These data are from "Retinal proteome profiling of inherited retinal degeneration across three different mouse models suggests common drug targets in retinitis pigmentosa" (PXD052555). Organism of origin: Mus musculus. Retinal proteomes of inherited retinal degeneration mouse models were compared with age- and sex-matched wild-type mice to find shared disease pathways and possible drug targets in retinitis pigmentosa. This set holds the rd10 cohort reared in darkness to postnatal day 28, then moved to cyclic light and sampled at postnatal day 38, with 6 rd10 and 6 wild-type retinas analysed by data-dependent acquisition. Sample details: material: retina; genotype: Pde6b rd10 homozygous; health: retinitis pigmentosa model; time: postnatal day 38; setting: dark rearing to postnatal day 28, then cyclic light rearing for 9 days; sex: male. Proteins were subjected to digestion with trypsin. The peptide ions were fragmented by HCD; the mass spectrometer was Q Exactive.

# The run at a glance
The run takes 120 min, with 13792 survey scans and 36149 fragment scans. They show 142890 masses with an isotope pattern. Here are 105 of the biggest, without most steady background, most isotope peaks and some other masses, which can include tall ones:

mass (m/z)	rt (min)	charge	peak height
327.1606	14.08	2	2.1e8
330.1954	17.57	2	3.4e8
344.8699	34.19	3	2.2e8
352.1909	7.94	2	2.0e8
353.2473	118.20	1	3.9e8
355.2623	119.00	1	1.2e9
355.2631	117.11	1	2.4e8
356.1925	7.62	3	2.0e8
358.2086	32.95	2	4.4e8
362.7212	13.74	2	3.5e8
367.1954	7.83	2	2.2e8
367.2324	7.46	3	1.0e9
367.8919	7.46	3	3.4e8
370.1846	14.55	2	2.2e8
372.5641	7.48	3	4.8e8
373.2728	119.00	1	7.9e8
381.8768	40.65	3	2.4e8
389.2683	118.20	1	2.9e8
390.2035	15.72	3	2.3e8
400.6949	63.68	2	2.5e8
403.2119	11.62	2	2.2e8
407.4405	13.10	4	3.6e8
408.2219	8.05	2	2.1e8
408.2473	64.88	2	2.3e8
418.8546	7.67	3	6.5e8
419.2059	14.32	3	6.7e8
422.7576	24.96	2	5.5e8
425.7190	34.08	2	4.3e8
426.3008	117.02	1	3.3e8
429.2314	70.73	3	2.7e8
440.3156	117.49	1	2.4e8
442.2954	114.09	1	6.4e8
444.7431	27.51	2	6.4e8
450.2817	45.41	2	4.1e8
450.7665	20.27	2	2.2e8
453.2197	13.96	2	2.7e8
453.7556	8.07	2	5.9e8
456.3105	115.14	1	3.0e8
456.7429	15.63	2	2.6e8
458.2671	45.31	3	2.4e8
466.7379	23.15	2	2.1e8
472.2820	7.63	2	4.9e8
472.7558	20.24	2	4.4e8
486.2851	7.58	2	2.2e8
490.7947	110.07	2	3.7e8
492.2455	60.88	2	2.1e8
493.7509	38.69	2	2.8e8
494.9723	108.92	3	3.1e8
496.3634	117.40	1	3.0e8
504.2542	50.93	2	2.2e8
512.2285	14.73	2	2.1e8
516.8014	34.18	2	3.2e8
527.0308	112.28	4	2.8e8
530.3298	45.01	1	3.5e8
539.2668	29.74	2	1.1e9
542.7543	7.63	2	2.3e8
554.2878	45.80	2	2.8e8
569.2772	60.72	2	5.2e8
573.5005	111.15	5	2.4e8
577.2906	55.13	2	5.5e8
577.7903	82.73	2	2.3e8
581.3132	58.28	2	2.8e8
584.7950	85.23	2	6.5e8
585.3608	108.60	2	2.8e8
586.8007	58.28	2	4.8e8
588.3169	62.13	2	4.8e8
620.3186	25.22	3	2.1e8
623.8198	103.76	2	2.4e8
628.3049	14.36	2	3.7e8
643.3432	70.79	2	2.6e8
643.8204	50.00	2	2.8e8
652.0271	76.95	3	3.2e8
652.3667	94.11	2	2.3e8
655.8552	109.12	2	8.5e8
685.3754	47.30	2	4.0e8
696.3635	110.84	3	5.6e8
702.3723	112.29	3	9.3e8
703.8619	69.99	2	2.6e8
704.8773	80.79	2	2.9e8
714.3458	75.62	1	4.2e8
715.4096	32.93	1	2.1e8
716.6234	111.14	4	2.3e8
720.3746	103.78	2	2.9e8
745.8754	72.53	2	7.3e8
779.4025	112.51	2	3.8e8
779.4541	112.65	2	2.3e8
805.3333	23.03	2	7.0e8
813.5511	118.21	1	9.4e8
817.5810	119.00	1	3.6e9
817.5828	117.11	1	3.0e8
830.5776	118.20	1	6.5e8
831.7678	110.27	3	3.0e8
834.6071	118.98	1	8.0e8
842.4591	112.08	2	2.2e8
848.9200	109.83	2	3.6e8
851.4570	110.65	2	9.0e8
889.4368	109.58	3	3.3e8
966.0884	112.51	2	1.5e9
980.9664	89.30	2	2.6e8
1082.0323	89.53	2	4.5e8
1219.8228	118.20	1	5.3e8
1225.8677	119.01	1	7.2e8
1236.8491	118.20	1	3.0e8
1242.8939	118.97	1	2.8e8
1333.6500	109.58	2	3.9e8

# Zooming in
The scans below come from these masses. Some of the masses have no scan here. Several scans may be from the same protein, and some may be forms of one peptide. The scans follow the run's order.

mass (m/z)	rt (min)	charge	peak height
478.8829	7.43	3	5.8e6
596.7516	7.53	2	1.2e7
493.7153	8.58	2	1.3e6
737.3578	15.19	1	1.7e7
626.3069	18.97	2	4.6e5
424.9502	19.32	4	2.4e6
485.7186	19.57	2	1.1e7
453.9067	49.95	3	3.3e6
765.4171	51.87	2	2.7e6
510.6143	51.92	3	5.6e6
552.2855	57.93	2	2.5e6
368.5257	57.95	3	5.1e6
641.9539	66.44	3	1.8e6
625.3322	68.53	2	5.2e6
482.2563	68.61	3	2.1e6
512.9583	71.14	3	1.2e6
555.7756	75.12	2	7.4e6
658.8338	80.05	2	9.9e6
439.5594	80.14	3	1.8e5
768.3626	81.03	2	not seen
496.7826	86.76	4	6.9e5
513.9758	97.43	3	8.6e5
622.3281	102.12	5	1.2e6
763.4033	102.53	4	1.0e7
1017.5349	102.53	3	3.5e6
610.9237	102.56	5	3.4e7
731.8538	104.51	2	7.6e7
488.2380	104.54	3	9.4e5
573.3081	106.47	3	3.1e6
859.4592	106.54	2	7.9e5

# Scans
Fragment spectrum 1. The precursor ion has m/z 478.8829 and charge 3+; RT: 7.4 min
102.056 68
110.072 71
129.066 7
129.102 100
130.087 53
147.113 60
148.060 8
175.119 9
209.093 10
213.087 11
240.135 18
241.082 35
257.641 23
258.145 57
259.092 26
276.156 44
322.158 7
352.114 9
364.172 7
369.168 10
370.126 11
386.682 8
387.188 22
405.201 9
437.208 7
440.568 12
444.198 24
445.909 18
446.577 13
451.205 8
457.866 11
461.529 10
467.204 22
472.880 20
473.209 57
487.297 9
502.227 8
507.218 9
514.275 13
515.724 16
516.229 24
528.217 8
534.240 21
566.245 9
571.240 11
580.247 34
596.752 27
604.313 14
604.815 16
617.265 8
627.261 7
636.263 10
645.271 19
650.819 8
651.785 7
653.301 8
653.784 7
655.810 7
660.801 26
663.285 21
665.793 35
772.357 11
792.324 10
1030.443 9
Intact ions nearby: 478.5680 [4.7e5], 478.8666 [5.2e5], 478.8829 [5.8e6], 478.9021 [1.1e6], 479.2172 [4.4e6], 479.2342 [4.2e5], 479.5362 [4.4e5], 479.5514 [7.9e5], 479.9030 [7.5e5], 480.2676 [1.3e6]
Best candidate: NKRDEEEEEEK 99%
Protein: Calnexin (Canx, P35564)
Assigned peaks: y1 +K = 147.113, y2 +E = 276.156, y3 +E = 405.201, y4 +E = 534.240, y5 +E = 663.285, y6 +E = 792.324, y9++ +RDE = 596.752, y10++ +K = 660.801, b4 = 514.275, b4++ = 257.641, b5++ +E = 322.158, b6 +E = 772.357, b6++ = 386.682, b7++ +E = 451.205, b8 +E = 1030.443, b8++ = 515.724, b9++ +E = 580.247, y1-H2O = 129.102, y1-NH3 = 130.087, y2-H2O = 258.145, y3-H2O = 387.188, y4-H2O = 516.229, y5-H2O = 645.271, y10-H2O++ = 651.785, b8-NH3++ = 507.218, b9-H2O++ = 571.240, b10-NH3++ = 636.263, precursor-H2O+++ = 472.880, precursor-NH3+++ = 473.209, internal EE-H2O = 241.082, internal EE = 259.092, Imm-E = 102.056

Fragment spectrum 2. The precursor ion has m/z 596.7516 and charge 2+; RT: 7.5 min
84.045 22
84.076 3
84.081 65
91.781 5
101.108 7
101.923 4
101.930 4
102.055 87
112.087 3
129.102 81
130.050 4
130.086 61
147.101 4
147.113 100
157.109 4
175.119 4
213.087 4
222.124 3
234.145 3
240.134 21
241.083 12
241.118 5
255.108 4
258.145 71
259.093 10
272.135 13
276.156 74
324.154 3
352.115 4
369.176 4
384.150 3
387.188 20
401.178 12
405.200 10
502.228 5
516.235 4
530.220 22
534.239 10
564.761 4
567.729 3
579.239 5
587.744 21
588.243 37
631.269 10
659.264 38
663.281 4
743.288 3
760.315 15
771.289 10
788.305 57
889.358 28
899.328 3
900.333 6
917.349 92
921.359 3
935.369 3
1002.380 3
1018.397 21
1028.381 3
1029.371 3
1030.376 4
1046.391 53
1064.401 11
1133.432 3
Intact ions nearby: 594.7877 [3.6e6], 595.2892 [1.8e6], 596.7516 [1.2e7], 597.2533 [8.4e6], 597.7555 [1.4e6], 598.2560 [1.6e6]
Compared with scan 1, this peptide measures about 242.14 Da lighter. Shared peaks include that scan's y1, y2, y3, y4 and y5. Moved by the same mass: scan 1's b4 to 272.135 (b2 here), b6 to 530.220 (b4 here), b8 to 788.305 (b6 here).
Best candidate: RDEEEEEEK 99%
Protein: Calnexin (Canx, P35564)
Assigned peaks: y1 +K = 147.113, y2 +E = 276.156, y3 +E = 405.200, y4 +E = 534.239, y5 +E = 663.281, b2 +RD = 272.135, b3 +E = 401.178, b4 +E = 530.220, b5 +E = 659.264, b6 +E = 788.305, b7 +E = 917.349, b8 +E = 1046.391, y1-H2O = 129.102, y1-NH3 = 130.086, y2-H2O = 258.145, y3-H2O = 387.188, y4-H2O = 516.235, b2-NH3 = 255.108, b3-NH3 = 384.150, b8-H2O = 1028.381, b8-NH3 = 1029.371, a4 = 502.228, a5 = 631.269, a6 = 760.315, a7 = 889.358, a8 = 1018.397, precursor-H2O++ = 587.744, precursor-NH3++ = 588.243, internal EE-H2O = 241.083, internal EE = 259.093, Imm-E-H2O = 84.045, Imm-K-NH3 = 84.081, Imm-K = 101.108, Imm-E = 102.055, Imm-R-NH3 = 112.087

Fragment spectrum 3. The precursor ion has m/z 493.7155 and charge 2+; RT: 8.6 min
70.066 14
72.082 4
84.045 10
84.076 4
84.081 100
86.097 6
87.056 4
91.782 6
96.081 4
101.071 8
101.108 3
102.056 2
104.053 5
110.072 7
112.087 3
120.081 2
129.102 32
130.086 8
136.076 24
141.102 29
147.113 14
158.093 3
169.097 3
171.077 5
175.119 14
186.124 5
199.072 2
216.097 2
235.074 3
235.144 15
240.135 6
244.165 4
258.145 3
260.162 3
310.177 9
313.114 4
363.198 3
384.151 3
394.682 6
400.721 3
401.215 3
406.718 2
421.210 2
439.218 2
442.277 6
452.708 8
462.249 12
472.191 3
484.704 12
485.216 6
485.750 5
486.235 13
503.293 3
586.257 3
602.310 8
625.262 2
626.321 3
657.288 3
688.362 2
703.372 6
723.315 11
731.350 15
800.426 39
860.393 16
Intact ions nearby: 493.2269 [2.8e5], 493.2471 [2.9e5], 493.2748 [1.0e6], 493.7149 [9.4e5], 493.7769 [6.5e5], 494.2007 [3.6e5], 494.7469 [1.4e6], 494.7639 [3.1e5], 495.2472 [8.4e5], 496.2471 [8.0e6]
Best candidate: QSNAM[+15.9949]EYK 99%
Protein: Calnexin (Canx, P35564)
Assigned peaks: y1 +K = 147.113, y2 +Y = 310.177, y3 +E = 439.218, y4 +M[+15.9949] = 586.257, y5 +A = 657.288, b2 +QS = 216.097, y1-H2O = 129.102, y1-NH3 = 130.086, y3-H2O = 421.210, b2-NH3 = 199.072, b3-NH3 = 313.114, b4-NH3 = 384.151, a1 = 101.071, precursor-H2O++ = 484.704, Imm-E-H2O = 84.045, Imm-K-NH3 = 84.081, Imm-N = 87.056, Imm-K = 101.108, Imm-E = 102.056, Imm-M = 104.053, Imm-Y = 136.076

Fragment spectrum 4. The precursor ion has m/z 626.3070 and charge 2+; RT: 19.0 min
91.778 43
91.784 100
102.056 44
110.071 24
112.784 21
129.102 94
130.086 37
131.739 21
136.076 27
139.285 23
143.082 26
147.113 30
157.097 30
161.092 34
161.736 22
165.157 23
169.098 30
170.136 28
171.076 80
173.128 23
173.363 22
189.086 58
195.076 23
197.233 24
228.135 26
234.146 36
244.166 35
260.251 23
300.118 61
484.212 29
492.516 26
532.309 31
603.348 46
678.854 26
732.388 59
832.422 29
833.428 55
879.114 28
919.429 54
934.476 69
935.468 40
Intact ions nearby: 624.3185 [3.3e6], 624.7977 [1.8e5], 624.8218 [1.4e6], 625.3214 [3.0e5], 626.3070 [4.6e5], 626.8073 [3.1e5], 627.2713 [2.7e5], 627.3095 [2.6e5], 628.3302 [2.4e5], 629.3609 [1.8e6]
Best candidate: TSETTEAAQVSK 99%
Protein: PDZ domain-containing protein 8 (Pdzd8, B9EJ80)
Assigned peaks: y1 +K = 147.113, y2 +S = 234.146, y5 +AQV = 532.309, y6 +A = 603.348, y7 +E = 732.388, y8 +T = 833.428, y9 +T = 934.476, b2 +TS = 189.086, y1-H2O = 129.102, y1-NH3 = 130.086, b2-H2O = 171.076, b3-H2O = 300.118, a2 = 161.092, Imm-E = 102.056

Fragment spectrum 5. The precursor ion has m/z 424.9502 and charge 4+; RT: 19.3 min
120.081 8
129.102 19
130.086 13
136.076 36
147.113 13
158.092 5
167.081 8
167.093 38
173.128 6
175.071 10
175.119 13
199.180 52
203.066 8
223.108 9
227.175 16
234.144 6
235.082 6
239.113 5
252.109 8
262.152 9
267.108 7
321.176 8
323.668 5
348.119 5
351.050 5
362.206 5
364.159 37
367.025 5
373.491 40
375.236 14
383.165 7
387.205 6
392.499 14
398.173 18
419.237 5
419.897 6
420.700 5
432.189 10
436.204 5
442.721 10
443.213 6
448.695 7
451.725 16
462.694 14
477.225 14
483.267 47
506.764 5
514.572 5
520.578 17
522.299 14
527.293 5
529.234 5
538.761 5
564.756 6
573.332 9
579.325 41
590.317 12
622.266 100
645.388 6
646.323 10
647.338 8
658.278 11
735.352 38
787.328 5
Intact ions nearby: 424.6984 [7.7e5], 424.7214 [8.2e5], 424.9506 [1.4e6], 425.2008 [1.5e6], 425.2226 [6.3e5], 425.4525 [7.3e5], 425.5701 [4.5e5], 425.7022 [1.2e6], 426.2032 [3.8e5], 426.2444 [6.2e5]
Best candidate: HEERQDEH[+57.0215]GFISR 75%
Protein: Alpha-crystallin B chain (Cryab, P23927), if the peptide is right
Assigned peaks: y1 +R = 175.119, y2 +S = 262.152, y3 +I = 375.236, y4 +F = 522.299, y5 +G = 579.325, y6++ +H[+57.0215] = 387.205, y7++ +E = 451.725, y12+++ = 520.578, b2 +HE = 267.108, b6++ = 398.173, b7++ +E = 462.694, b8+++ +H[+57.0215] = 373.491, b9+++ +G = 392.499, y1-NH3 = 158.092, y7-H2O++ = 442.721, y7-NH3++ = 443.213, y9-NH3++ = 564.756, a2 = 239.113, internal ERQD = 529.234, Imm-F = 120.081

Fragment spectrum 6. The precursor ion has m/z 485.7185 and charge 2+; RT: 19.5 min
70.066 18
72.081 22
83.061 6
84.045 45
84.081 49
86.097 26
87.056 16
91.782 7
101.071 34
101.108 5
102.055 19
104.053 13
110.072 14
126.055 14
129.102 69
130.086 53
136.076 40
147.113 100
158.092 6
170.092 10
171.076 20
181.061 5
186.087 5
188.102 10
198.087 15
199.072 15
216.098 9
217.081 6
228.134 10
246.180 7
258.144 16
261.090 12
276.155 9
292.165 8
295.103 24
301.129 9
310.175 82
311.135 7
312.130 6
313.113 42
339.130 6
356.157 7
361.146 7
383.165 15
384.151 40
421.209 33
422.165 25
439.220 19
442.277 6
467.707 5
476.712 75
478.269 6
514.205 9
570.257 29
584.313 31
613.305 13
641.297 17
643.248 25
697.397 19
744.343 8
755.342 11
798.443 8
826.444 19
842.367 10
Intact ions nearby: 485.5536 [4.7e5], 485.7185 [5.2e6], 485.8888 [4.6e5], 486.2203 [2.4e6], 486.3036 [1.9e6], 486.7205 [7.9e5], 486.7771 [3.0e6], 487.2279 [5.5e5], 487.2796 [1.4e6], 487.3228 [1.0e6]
Against scan 3, this peptide measures about 15.99 Da lighter. The peaks in common include that scan's b2, y1, y2 and y3. Shifted by that mass: that scan's y4 to 570.257, y5 to 641.297.
Best candidate: QSNAMEYK 99%
Protein: Calnexin (Canx, P35564)
Assigned peaks: y1 +K = 147.113, y2 +Y = 310.175, y3 +E = 439.220, y4 +M = 570.257, y5 +A = 641.297, y6 +N = 755.342, y7 +S = 842.367, b2 +QS = 216.098, y1-H2O = 129.102, y1-NH3 = 130.086, y2-H2O = 292.165, y3-H2O = 421.209, b2-H2O = 198.087, b2-NH3 = 199.072, b3-H2O = 312.130, b3-NH3 = 313.113, b4-H2O = 383.165, b4-NH3 = 384.151, b5-H2O = 514.205, b6-H2O = 643.248, a1 = 101.071, a2 = 188.102, precursor-H2O++ = 476.712, internal NA-CO = 158.092, internal NA = 186.087, internal ME = 261.090, Imm-E-H2O = 84.045, Imm-K-NH3 = 84.081, Imm-N = 87.056, Imm-K = 101.108, Imm-E = 102.055, Imm-M = 104.053, Imm-Y = 136.076

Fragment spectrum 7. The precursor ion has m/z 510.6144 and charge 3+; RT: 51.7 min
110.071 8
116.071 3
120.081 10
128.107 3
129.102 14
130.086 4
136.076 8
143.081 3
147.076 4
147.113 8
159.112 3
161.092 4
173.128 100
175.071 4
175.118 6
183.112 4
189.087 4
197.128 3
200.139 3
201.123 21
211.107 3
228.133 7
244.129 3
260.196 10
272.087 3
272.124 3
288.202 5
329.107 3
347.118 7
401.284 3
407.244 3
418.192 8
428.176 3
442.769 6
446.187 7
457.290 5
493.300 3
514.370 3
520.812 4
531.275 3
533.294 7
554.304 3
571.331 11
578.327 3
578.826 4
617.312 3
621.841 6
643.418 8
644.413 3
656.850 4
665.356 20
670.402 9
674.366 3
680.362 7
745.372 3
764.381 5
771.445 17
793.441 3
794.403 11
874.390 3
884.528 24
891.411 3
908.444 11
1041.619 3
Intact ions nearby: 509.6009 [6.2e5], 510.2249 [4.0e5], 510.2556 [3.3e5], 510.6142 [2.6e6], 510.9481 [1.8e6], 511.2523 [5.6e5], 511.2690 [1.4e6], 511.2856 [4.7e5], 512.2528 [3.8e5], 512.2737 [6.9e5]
Best candidate: SLSSDGVLTVNGPRK 99%
Protein: Alpha-crystallin B chain (Cryab, P23927)
Assigned peaks: y1 +K = 147.113, y4 +GPR = 457.290, y5 +N = 571.331, y6 +V = 670.402, y7 +T = 771.445, y8 +L = 884.528, y8++ = 442.769, y10++ +GV = 520.812, y11++ +D = 578.327, y12++ +S = 621.841, y13++ +S = 665.356, b2 +SL = 201.123, y1-H2O = 129.102, y1-NH3 = 130.086, y5-NH3 = 554.304, y13-NH3++ = 656.850, b2-H2O = 183.112, a2 = 173.128, internal SS-CO = 147.076, internal SS = 175.071, internal DGV = 272.124, internal SSDG = 347.118, y11++ isotope = 578.826

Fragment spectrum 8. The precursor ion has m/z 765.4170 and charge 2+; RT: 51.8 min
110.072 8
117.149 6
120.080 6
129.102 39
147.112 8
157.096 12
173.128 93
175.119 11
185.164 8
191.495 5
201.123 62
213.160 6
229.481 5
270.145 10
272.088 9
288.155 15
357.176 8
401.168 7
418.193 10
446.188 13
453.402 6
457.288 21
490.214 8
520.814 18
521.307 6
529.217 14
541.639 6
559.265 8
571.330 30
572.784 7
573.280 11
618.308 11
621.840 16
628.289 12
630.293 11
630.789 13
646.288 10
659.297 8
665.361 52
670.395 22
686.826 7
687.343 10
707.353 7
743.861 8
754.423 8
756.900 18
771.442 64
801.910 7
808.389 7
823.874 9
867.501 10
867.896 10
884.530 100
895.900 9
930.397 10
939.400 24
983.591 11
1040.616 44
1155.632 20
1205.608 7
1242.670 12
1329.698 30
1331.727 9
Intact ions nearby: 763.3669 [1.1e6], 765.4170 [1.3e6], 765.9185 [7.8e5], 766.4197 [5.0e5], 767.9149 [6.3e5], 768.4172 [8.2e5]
The same neutral mass as scan 7, at another charge and at about the same time. The peaks in common include that scan's y4, y5, y6, y7, y8, y10++, y12++ and y13++.
Best candidate: SLSSDGVLTVNGPRK 99%
Protein: Alpha-crystallin B chain (Cryab, P23927)
Assigned peaks: y1 +K = 147.112, y4 +GPR = 457.288, y5 +N = 571.330, y6 +V = 670.395, y7 +T = 771.442, y8 +L = 884.530, y9 +V = 983.591, y10 +G = 1040.616, y10++ = 520.814, y11 +D = 1155.632, y12 +S = 1242.670, y12++ = 621.840, y13 +S = 1329.698, y13++ = 665.361, b2 +SL = 201.123, b3 +S = 288.155, b5 +SD = 490.214, y1-H2O = 129.102, y7-NH3 = 754.423, y8-NH3 = 867.501, b3-H2O = 270.145, b4-H2O = 357.176, b6-H2O = 529.217, b7-H2O = 628.289, a2 = 173.128, precursor-NH3++ = 756.900, internal GV = 157.096, internal VL-CO = 185.164, internal VL = 213.160

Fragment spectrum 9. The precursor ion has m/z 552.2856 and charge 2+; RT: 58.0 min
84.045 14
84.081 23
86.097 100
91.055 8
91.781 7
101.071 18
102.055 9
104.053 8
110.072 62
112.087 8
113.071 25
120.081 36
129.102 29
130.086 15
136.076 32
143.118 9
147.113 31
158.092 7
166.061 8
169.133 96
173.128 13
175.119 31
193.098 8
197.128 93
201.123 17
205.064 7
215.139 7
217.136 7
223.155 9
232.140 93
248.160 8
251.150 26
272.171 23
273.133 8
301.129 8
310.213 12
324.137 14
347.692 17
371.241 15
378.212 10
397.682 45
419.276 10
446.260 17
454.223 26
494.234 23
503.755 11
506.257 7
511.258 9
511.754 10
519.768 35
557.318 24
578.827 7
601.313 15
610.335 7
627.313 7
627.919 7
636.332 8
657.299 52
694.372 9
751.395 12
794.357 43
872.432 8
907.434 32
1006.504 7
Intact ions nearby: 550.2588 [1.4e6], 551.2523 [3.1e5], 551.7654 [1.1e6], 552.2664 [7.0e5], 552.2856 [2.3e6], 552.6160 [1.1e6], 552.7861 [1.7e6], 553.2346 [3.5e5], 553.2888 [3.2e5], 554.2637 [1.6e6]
Best candidate: PVLHYFDGR 99%
Protein: Glutathione S-transferase A3 (Gsta3, P30115)
Assigned peaks: y1 +R = 175.119, y2 +G = 232.140, y4 +FD = 494.234, y5 +Y = 657.299, y6 +H = 794.357, y6++ = 397.682, y7 +L = 907.434, y7++ = 454.223, y8 +V = 1006.504, y8++ = 503.755, b2 +PV = 197.128, b3 +L = 310.213, b5 +HY = 610.335, b7 +FD = 872.432, y1-NH3 = 158.092, a2 = 169.133, internal LH-CO = 223.155, internal LH = 251.150, internal HY-CO = 273.133, internal HY = 301.129, Imm-L/I = 86.097, Imm-H = 110.072, Imm-R-NH3 = 112.087, Imm-F = 120.081, Imm-Y = 136.076

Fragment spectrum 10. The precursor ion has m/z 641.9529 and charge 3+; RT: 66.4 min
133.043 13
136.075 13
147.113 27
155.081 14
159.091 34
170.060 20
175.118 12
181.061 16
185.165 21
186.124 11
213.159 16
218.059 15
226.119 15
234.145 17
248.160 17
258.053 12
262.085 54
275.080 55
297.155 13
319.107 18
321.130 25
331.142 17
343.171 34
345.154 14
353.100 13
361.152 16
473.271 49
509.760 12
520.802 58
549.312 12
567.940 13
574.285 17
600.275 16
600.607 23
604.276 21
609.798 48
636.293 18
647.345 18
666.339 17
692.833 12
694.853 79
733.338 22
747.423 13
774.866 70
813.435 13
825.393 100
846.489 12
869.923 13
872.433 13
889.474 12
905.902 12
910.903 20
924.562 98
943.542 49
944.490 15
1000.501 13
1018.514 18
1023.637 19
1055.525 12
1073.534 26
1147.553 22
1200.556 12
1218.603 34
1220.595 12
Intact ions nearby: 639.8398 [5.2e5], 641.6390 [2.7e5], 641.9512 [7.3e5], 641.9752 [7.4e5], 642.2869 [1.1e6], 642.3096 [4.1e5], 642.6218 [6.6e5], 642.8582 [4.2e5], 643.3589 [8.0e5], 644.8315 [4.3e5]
Best candidate: NC[+57.0215]TC[+57.0215]GLAEELEREQSK 90%
Protein: Anamorsin (Ciapin1, Q8WTY4)
Assigned peaks: y1 +K = 147.113, y2 +S = 234.145, y5 +REQ = 647.345, y7 +LE = 889.474, y8 +E = 1018.514, y8++ = 509.760, y9 +E = 1147.553, y9++ = 574.285, y10 +A = 1218.603, y10++ = 609.798, y11++ +L = 666.339, y12++ +G = 694.853, y13++ +C[+57.0215] = 774.866, y14++ +T = 825.393, b2 +NC[+57.0215] = 275.080, y8-H2O = 1000.501, b2-NH3 = 258.053, internal TC[+57.0215]G = 319.107, internal C[+57.0215]GL = 331.142, Imm-C(cam) = 133.043

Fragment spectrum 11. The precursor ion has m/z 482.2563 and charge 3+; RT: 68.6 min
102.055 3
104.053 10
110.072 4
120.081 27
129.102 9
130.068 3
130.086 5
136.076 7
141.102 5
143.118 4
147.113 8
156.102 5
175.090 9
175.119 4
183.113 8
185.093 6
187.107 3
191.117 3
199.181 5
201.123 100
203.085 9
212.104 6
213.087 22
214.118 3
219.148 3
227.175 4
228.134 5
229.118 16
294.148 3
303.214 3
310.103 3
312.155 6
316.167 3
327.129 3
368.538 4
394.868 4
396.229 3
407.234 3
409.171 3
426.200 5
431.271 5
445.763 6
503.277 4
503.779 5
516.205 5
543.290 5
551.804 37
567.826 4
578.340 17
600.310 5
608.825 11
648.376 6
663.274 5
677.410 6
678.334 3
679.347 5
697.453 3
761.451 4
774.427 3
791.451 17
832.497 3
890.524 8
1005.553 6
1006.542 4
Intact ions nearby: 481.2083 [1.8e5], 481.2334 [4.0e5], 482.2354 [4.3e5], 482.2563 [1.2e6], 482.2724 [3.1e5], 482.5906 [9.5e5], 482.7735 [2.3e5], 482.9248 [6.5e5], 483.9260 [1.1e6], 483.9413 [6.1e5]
Best candidate: DLNPDVNVFQRK 99%
Protein: V-type proton ATPase 116 kDa subunit a 1 (Atp6v0a1, Q9Z1G4)
Assigned peaks: y1 +K = 147.113, y2 +R = 303.214, y3 +Q = 431.271, y4 +F = 578.340, y5 +V = 677.410, y6 +N = 791.451, y6++ = 396.229, y7 +V = 890.524, y7++ = 445.763, y8 +D = 1005.553, y8++ = 503.277, y9++ +P = 551.804, y10++ +N = 608.825, b2 +DL = 229.118, y1-H2O = 129.102, y1-NH3 = 130.086, y6-NH3 = 774.427, y9-NH3++ = 543.290, y10-NH3++ = 600.310, a2 = 201.123, internal PD-CO = 185.093, internal NP = 212.104, internal PD = 213.087, internal VN = 214.118, internal LN = 228.134, internal PDV = 312.155, internal NPD = 327.129, internal NPDV = 426.200, Imm-F = 120.081

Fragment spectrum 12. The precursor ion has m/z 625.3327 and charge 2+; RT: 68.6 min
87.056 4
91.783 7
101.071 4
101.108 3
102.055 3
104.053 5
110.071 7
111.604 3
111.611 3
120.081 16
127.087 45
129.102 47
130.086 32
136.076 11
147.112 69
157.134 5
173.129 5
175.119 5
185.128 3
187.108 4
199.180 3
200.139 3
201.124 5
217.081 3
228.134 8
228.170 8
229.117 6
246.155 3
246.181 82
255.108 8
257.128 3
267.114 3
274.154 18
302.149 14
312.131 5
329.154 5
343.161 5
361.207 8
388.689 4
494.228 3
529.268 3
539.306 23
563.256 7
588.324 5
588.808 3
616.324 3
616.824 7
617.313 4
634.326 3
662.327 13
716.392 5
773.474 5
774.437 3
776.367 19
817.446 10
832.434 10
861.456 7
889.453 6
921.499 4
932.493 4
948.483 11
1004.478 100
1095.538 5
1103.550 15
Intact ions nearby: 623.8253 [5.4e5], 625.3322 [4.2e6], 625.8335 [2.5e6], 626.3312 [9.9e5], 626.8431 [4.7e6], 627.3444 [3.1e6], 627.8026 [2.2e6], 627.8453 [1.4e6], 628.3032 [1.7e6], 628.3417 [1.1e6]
Best candidate: [+57.0215]-DRFSVNLDVK 65% or D[+57.0215]RFSVNLDVK 20%
Protein: Alpha-crystallin B chain (Cryab, P23927)
Assigned peaks (first sequence): y1 +K = 147.112, y2 +V = 246.181, y3 +D = 361.207, y7 = 774.437, y8 +F = 921.499, y9++ +R = 539.306, b2 +[+57.0215]-DR = 329.154, b4 +FS = 563.256, b5 +V = 662.327, b6 +N = 776.367, b6++ = 388.689, b7 +L = 889.453, b8 +D = 1004.478, b9 +V = 1103.550, y1-H2O = 129.102, y1-NH3 = 130.086, y2-H2O = 228.170, b2-NH3 = 312.131, b8-NH3++ = 494.228, a5 = 634.326, a7 = 861.456, precursor-H2O++ = 616.324, precursor-NH3++ = 616.824, internal SV = 187.108, internal NL-CO = 200.139, internal LD-CO = 201.124, internal NL = 228.134, internal LD = 229.117, internal NLD = 343.161, Imm-N = 87.056, Imm-K = 101.108, Imm-F = 120.081

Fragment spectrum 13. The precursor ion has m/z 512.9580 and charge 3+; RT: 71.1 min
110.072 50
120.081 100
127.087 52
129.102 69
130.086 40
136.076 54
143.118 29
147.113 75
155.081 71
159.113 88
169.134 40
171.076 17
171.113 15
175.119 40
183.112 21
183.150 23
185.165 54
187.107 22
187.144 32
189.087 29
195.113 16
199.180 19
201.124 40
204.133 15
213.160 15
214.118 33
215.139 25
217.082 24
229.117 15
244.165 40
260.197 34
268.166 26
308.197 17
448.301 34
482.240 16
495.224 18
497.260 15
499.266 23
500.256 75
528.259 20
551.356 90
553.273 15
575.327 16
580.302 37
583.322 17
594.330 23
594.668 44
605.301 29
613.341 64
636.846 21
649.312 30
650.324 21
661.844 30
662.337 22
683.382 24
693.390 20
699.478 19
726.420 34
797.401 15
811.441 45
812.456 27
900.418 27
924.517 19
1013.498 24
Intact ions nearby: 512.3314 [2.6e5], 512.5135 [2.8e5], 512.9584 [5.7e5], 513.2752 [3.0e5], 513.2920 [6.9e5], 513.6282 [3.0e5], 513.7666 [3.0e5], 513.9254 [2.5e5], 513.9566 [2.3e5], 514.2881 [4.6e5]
Best candidate: INRDIAQLLTHSR 99%
Protein: Protein SCAI (Scai, Q8C8N2)
Assigned peaks: y1 +R = 175.119, y4 +THS = 500.256, y5 +L = 613.341, y6 +L = 726.420, b4 = 499.266, b6 +IA = 683.382, b7 +Q = 811.441, b8 +L = 924.517, b4-NH3 = 482.240, b5-H2O = 594.330, Imm-H = 110.072

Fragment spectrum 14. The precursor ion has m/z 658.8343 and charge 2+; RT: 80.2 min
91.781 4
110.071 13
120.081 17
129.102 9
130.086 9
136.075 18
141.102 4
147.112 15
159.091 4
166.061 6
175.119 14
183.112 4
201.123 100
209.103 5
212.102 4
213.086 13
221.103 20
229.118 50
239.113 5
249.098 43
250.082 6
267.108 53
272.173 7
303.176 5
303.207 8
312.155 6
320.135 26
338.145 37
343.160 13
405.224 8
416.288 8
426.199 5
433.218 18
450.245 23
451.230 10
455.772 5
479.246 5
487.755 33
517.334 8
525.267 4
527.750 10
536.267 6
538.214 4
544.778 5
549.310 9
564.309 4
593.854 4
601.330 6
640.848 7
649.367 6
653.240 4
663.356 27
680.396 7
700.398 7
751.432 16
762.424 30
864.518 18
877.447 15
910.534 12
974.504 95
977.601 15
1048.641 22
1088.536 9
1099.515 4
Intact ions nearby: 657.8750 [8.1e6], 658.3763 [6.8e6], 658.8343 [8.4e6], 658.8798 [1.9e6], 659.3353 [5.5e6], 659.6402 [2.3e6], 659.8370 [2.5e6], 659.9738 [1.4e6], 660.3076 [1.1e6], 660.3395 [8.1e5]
Against scan 11, the neutral mass is about 128.09 Da lighter. Shared peaks include scan 11's b2. Moved by the same mass: that scan's y2 to 175.119 (y1 here), y3 to 303.176 (y2 here), y4 to 450.245 (y3 here), y5 to 549.310 (y4 here), y6 to 663.356 (y5 here).
Best candidate: DLNPDVNVFQR 99%
Protein: V-type proton ATPase 116 kDa subunit a 1 (Atp6v0a1, Q9Z1G4)
Assigned peaks: y1 +R = 175.119, y2 +Q = 303.176, y3 +F = 450.245, y4 +V = 549.310, y5 +N = 663.356, y6 +V = 762.424, y7 +D = 877.447, y8 +P = 974.504, y8++ = 487.755, y9 +N = 1088.536, y9++ = 544.778, b2 +DL = 229.118, b3 +N = 343.160, y3-NH3 = 433.218, y8-NH3++ = 479.246, y9-NH3++ = 536.267, b5-NH3 = 538.214, a2 = 201.123, internal NP = 212.102, internal PD = 213.086, internal PDV = 312.155, internal NPDV = 426.199, internal PDVNV = 525.267, Imm-F = 120.081
Looks chimeric with: EHALLAYTLGVK, charge 2, m/z 657.88; its peaks: y1 = 147.112, b2 = 267.108, b3 = 338.145, y4 = 416.288, b4 = 451.230, y5 = 517.334, b5 = 564.309, y6 = 680.396, y7 = 751.432, y8 = 864.518, y9 = 977.601, y10 = 1048.641

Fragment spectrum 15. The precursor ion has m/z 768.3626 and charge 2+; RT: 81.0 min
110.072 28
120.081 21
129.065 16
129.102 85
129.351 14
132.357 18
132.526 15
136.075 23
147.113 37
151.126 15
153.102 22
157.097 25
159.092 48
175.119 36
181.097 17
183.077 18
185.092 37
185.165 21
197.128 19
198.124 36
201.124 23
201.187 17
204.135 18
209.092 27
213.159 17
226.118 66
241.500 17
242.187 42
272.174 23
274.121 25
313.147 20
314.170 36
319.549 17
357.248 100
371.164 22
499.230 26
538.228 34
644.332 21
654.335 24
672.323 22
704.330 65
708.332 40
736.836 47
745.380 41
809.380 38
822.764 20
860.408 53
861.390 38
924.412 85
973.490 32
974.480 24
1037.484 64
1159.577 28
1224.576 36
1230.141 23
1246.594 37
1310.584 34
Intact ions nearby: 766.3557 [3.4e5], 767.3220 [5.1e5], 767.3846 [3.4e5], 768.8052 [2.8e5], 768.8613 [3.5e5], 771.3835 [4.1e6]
Best candidate: [+57.0215]-APSWIDTGLSEM[+15.9949]R 70%
Protein: Alpha-crystallin B chain (Cryab, P23927), if the peptide is right
Assigned peaks: y1 +R = 175.119, y4 +SEM[+15.9949] = 538.228, y6 +GL = 708.332, y7 +T = 809.380, y8 +D = 924.412, y9 +I = 1037.484, y11 +SW = 1310.584, y12++ +P = 704.330, b1 +[+57.0215]-A = 129.065, b2 +P = 226.118, b3 +S = 313.147, b4 +W = 499.230, y6-CH4SO = 644.332, y7-CH4SO = 745.380, y8-CH4SO = 860.408, y9-CH4SO = 973.490, y10-CH4SO = 1159.577, y11-CH4SO = 1246.594, a2 = 198.124, Imm-W = 159.092

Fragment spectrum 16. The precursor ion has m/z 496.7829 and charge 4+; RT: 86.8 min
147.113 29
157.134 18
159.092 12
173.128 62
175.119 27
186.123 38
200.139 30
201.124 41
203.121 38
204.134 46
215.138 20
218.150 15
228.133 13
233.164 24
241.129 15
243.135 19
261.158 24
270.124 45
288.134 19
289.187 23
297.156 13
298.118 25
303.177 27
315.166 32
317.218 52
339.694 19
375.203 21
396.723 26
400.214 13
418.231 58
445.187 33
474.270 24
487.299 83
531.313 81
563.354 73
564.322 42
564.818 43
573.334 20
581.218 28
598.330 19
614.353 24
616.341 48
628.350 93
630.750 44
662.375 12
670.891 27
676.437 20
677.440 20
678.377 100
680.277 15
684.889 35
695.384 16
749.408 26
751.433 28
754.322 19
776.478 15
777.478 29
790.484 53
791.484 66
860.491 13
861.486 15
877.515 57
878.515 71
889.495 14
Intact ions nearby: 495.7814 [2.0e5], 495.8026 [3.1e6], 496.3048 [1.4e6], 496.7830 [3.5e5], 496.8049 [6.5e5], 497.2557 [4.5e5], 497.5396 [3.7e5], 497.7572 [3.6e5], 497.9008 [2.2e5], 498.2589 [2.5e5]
Best candidate: TRPLQFRVEQLEALQR 90%
Protein: Aldehyde dehydrogenase, dimeric NADP-preferring (Aldh3a1, P47739)
Assigned peaks: y1 +R = 175.119, y2 +Q = 303.177, y4 +AL = 487.299, y5 +E = 616.341, b9++ = 564.322, b10++ +Q = 628.350, b11++ +L = 684.889, b12++ +E = 749.408, y5-H2O = 598.330, b2-NH3 = 241.129
Looks chimeric with: LSNIFVIGK, charge 2, m/z 495.80; its peaks: y1 = 147.113, b2 = 201.124, y2 = 204.134, b3 = 315.166, y3 = 317.218, y5 = 563.354, y6 = 676.437, y7 = 790.484, y8 = 877.515

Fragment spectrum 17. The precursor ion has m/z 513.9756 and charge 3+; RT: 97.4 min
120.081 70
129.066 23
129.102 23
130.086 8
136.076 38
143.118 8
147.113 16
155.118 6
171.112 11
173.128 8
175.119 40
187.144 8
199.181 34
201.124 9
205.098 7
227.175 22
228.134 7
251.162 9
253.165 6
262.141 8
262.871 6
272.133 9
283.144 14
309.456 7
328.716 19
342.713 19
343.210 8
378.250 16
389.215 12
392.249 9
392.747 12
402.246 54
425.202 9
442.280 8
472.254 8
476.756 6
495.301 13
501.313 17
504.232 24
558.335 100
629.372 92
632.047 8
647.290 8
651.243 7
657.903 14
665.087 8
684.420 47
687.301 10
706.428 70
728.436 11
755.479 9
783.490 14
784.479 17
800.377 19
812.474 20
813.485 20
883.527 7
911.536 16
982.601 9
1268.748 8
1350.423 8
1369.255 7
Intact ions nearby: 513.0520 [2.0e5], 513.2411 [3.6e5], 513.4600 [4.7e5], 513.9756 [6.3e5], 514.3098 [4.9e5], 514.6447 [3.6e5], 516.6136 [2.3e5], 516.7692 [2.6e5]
Best candidate: GAPLRLGFVAGVINR 99%
Protein: V-type proton ATPase 116 kDa subunit a 1 (Atp6v0a1, Q9Z1G4)
Assigned peaks: y1 +R = 175.119, y3 +IN = 402.246, y4 +V = 501.313, y4++ = 251.162, y5 +G = 558.335, y6 +A = 629.372, y7 +V = 728.436, y12++ = 657.903, y13++ +P = 706.428, b2 +GA = 129.066, b5 +PLR = 495.301, b8 +LGF = 812.474, b9 +V = 911.536, y2-NH3 = 272.133, a8 = 784.479, internal LG-CO = 143.118, internal LG = 171.112, internal GF = 205.098, internal IN = 228.134, internal PLRLGF = 684.420, Imm-F = 120.081, b8 isotope = 813.485

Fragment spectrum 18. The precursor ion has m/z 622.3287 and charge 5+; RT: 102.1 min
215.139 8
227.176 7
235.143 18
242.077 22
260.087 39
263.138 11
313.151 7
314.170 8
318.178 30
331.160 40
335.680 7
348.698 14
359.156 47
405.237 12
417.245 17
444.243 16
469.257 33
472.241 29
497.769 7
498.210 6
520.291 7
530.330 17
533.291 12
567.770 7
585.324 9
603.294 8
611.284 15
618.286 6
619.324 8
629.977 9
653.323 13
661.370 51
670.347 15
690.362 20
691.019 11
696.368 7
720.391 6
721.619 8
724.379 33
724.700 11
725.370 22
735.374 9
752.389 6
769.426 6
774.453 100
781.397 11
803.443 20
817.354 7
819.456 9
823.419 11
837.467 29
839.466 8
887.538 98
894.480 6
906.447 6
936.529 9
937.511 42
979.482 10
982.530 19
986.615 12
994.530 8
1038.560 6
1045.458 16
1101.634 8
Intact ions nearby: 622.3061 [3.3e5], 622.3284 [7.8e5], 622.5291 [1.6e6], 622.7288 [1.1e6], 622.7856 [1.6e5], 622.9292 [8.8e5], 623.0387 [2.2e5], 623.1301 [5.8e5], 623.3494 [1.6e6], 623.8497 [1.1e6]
Best candidate: LLSHC[+57.0215]LLVTLASH[+57.0215]HPADFTPAVHASLDK 20% or LLSHC[+57.0215]LLVTLASHH[+57.0215]PADFTPAVHASLDK 15%
Protein: Hemoglobin subunit alpha (Hba, P01942) (or a close relative), if the peptide is right
Assigned peaks (first sequence): y5 = 533.291, y6 +H = 670.347, y6++ = 335.680, y7 +V = 769.426, y9 +PA = 937.511, y9++ = 469.257, y10 +T = 1038.560, y18++ = 979.482, y18+++ = 653.323, y19+++ +L = 691.019, y20+++ +T = 724.700, b2 +LL = 227.176, b6 = 724.379, b7 +L = 837.467, b8 +V = 936.529, y4-H2O = 444.243, y7-NH3 = 752.389, b7-H2O = 819.456, internal LSHC[+57.0215] = 498.210

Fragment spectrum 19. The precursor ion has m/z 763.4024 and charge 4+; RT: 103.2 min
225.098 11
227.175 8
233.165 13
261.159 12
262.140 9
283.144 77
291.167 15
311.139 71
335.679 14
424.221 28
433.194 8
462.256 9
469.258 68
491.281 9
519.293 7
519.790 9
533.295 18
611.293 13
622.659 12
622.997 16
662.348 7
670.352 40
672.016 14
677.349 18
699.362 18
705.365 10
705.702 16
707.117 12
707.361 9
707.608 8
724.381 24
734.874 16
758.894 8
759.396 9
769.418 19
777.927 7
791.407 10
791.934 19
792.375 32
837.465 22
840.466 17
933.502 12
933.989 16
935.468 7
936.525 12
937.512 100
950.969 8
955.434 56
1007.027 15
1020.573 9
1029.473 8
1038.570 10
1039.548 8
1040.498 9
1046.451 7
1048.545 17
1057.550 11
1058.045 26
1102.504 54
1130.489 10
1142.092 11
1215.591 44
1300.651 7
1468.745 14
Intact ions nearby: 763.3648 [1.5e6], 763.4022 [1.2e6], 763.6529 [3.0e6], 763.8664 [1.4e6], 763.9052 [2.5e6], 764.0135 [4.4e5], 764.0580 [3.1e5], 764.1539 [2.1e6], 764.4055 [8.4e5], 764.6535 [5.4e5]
Best candidate: LLSHC[+57.0215]LLVTLASHHPADFTPAVHASLDK 99%
Protein: Hemoglobin subunit alpha (Hba, P01942) (or a close relative)
Assigned peaks: y2 +DK = 262.140, y4 +SL = 462.256, y5 +A = 533.295, y6 +H = 670.352, y6++ = 335.679, y7 +V = 769.418, y8 +A = 840.466, y9 +P = 937.512, y9++ = 469.258, y10 +T = 1038.570, y10++ = 519.790, y12 +DF = 1300.651, y14 +PA = 1468.745, y14++ = 734.874, y18++ = 950.969, y19+++ +L = 672.016, y20++ +T = 1058.045, y20+++ = 705.702, b2 +LL = 227.175, b5 +SHC[+57.0215] = 611.293, b6 +L = 724.381, b7 +L = 837.465, b8 +V = 936.525, b9++ +T = 519.293, b14++ = 791.934, b17++ +PAD = 933.502, b17+++ = 622.659, b18++ +F = 1007.027, b19++ +T = 1057.550, b19+++ = 705.365, y13-H2O++ = 677.349, b19-H2O++ = 1048.545, precursor-H2O++++ = 758.894, internal SH = 225.098, internal ASHH = 433.194, b17+++ isotope = 622.997

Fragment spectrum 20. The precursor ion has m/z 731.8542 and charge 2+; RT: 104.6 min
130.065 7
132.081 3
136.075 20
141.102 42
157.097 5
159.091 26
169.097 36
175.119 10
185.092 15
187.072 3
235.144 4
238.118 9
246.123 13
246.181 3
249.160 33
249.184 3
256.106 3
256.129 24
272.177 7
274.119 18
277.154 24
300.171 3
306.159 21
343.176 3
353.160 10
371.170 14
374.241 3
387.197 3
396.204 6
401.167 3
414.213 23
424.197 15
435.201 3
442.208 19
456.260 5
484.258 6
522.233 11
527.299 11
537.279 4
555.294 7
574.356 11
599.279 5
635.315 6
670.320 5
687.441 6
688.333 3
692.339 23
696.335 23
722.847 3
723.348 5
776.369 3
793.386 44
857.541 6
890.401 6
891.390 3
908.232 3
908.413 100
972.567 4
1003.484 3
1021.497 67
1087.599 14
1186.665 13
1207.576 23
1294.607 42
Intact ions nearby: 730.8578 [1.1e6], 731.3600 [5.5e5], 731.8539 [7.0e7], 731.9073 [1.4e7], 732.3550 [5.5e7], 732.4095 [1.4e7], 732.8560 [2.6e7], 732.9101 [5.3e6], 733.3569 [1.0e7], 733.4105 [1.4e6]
Best candidate: APSWIDTGLSEMR 99%
Protein: Alpha-crystallin B chain (Cryab, P23927)
Assigned peaks: y1 +R = 175.119, y2 +M = 306.159, y3 +E = 435.201, y4 +S = 522.233, y5 +L = 635.315, y6 +G = 692.339, y7 +T = 793.386, y8 +D = 908.413, y9 +I = 1021.497, y10 +W = 1207.576, y11 +S = 1294.607, y12++ +P = 696.335, b2 +AP = 169.097, b3 +S = 256.129, b4 +W = 442.208, b5 +I = 555.294, b6 +D = 670.320, y8-H2O = 890.401, y8-NH3 = 891.390, y9-H2O = 1003.484, b3-H2O = 238.118, b4-H2O = 424.197, b5-H2O = 537.279, a2 = 141.102, a4 = 414.213, a5 = 527.299, precursor-H2O++ = 722.847, internal PS-CO = 157.097, internal PS = 185.092, internal SW-CO = 246.123, internal SW-H2O = 256.106, internal WI-CO = 272.177, internal SW = 274.119, internal WI = 300.171, internal PSW-H2O = 353.160, internal PSW = 371.170, internal PSWI = 484.258, internal PSWID = 599.279, Imm-W = 159.091, precursor-H2O++ isotope = 723.348

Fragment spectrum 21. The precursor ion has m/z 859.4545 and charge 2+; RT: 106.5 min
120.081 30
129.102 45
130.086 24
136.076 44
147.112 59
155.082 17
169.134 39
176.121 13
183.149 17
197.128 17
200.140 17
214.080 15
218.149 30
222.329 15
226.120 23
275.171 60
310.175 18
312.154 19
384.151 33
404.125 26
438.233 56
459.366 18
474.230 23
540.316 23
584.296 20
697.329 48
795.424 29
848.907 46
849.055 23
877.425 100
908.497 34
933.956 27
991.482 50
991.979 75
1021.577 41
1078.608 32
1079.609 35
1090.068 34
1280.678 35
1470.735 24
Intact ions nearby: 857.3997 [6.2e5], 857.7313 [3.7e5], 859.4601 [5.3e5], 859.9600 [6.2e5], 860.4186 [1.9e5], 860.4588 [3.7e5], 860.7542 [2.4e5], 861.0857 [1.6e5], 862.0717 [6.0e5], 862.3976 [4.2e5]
Best candidate: FGRYSALIIGMAYGAK 99%
Protein: ATP synthase F(0) complex subunit e, mitochondrial (Atp5me, Q06185)
Assigned peaks: y1 +K = 147.112, y2 +A = 218.149, y3 +G = 275.171, y4 +Y = 438.233, y7 +GMA = 697.329, b8 = 908.497, b9 +I = 1021.577, b10 +G = 1078.608, b12 +MA = 1280.678, y1-H2O = 129.102, y1-NH3 = 130.086, y2-H2O = 200.140, Imm-F = 120.081, Imm-Y = 136.076, b10 isotope = 1079.609

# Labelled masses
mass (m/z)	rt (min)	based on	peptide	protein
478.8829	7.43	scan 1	NKRDEEEEEEK	Canx
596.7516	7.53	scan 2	RDEEEEEEK	Canx
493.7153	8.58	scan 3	QSNAM[+15.9949]EYK	Canx
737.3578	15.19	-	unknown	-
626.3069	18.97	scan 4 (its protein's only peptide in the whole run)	TSETTEAAQVSK	Pdzd8 (rests on one peptide)
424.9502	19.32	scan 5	HEERQDEH[+57.0215]GFISR (uncertain)	Cryab, if the peptide is right
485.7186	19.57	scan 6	QSNAMEYK	Canx
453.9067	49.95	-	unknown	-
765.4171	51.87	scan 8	SLSSDGVLTVNGPRK	Cryab
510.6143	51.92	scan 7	SLSSDGVLTVNGPRK	Cryab
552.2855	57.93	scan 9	PVLHYFDGR	Gsta3
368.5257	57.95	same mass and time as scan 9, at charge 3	PVLHYFDGR	Gsta3
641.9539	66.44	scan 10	NC[+57.0215]TC[+57.0215]GLAEELEREQSK	Ciapin1
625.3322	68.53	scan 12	[+57.0215]-DRFSVNLDVK (site uncertain)	Cryab
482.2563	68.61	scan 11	DLNPDVNVFQRK	Atp6v0a1
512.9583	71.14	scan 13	INRDIAQLLTHSR	Scai
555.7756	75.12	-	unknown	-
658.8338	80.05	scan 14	DLNPDVNVFQR	Atp6v0a1
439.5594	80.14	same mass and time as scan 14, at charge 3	DLNPDVNVFQR	Atp6v0a1
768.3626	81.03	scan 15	[+57.0215]-APSWIDTGLSEM[+15.9949]R (uncertain)	Cryab, if the peptide is right
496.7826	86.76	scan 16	TRPLQFRVEQLEALQR	Aldh3a1
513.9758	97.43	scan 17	GAPLRLGFVAGVINR	Atp6v0a1
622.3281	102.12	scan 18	LLSHC[+57.0215]LLVTLASH[+57.0215]HPADFTPAVHASLDK (only a guess)	Hba (or a close relative), if the peptide is right
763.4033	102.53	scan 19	LLSHC[+57.0215]LLVTLASHHPADFTPAVHASLDK	Hba (or a close relative)
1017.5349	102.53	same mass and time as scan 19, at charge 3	LLSHC[+57.0215]LLVTLASHHPADFTPAVHASLDK	Hba (or a close relative)
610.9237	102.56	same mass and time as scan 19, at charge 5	LLSHC[+57.0215]LLVTLASHHPADFTPAVHASLDK	Hba (or a close relative)
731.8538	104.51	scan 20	APSWIDTGLSEMR	Cryab
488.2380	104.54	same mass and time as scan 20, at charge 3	APSWIDTGLSEMR	Cryab
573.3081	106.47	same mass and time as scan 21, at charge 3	FGRYSALIIGMAYGAK	Atp5me
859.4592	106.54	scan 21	FGRYSALIIGMAYGAK	Atp5me

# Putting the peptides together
- Scans 1, 2, 3 and 6: 3 peptides of Calnexin (Canx, P35564). These scans cover residues 509-516 and 536-546 of its 591 residues.
- Scans 7, 8, 12 and 20: 3 peptides of Alpha-crystallin B chain (Cryab, P23927). These scans cover residues 57-69, 73-82 and 136-150 of its 175 residues. Scans 5 and 15 may belong here too.
- Scans 11, 14 and 17: 3 peptides of V-type proton ATPase 116 kDa subunit a 1 (Atp6v0a1, Q9Z1G4). These scans cover residues 39-50 and 170-184 of its 839 residues.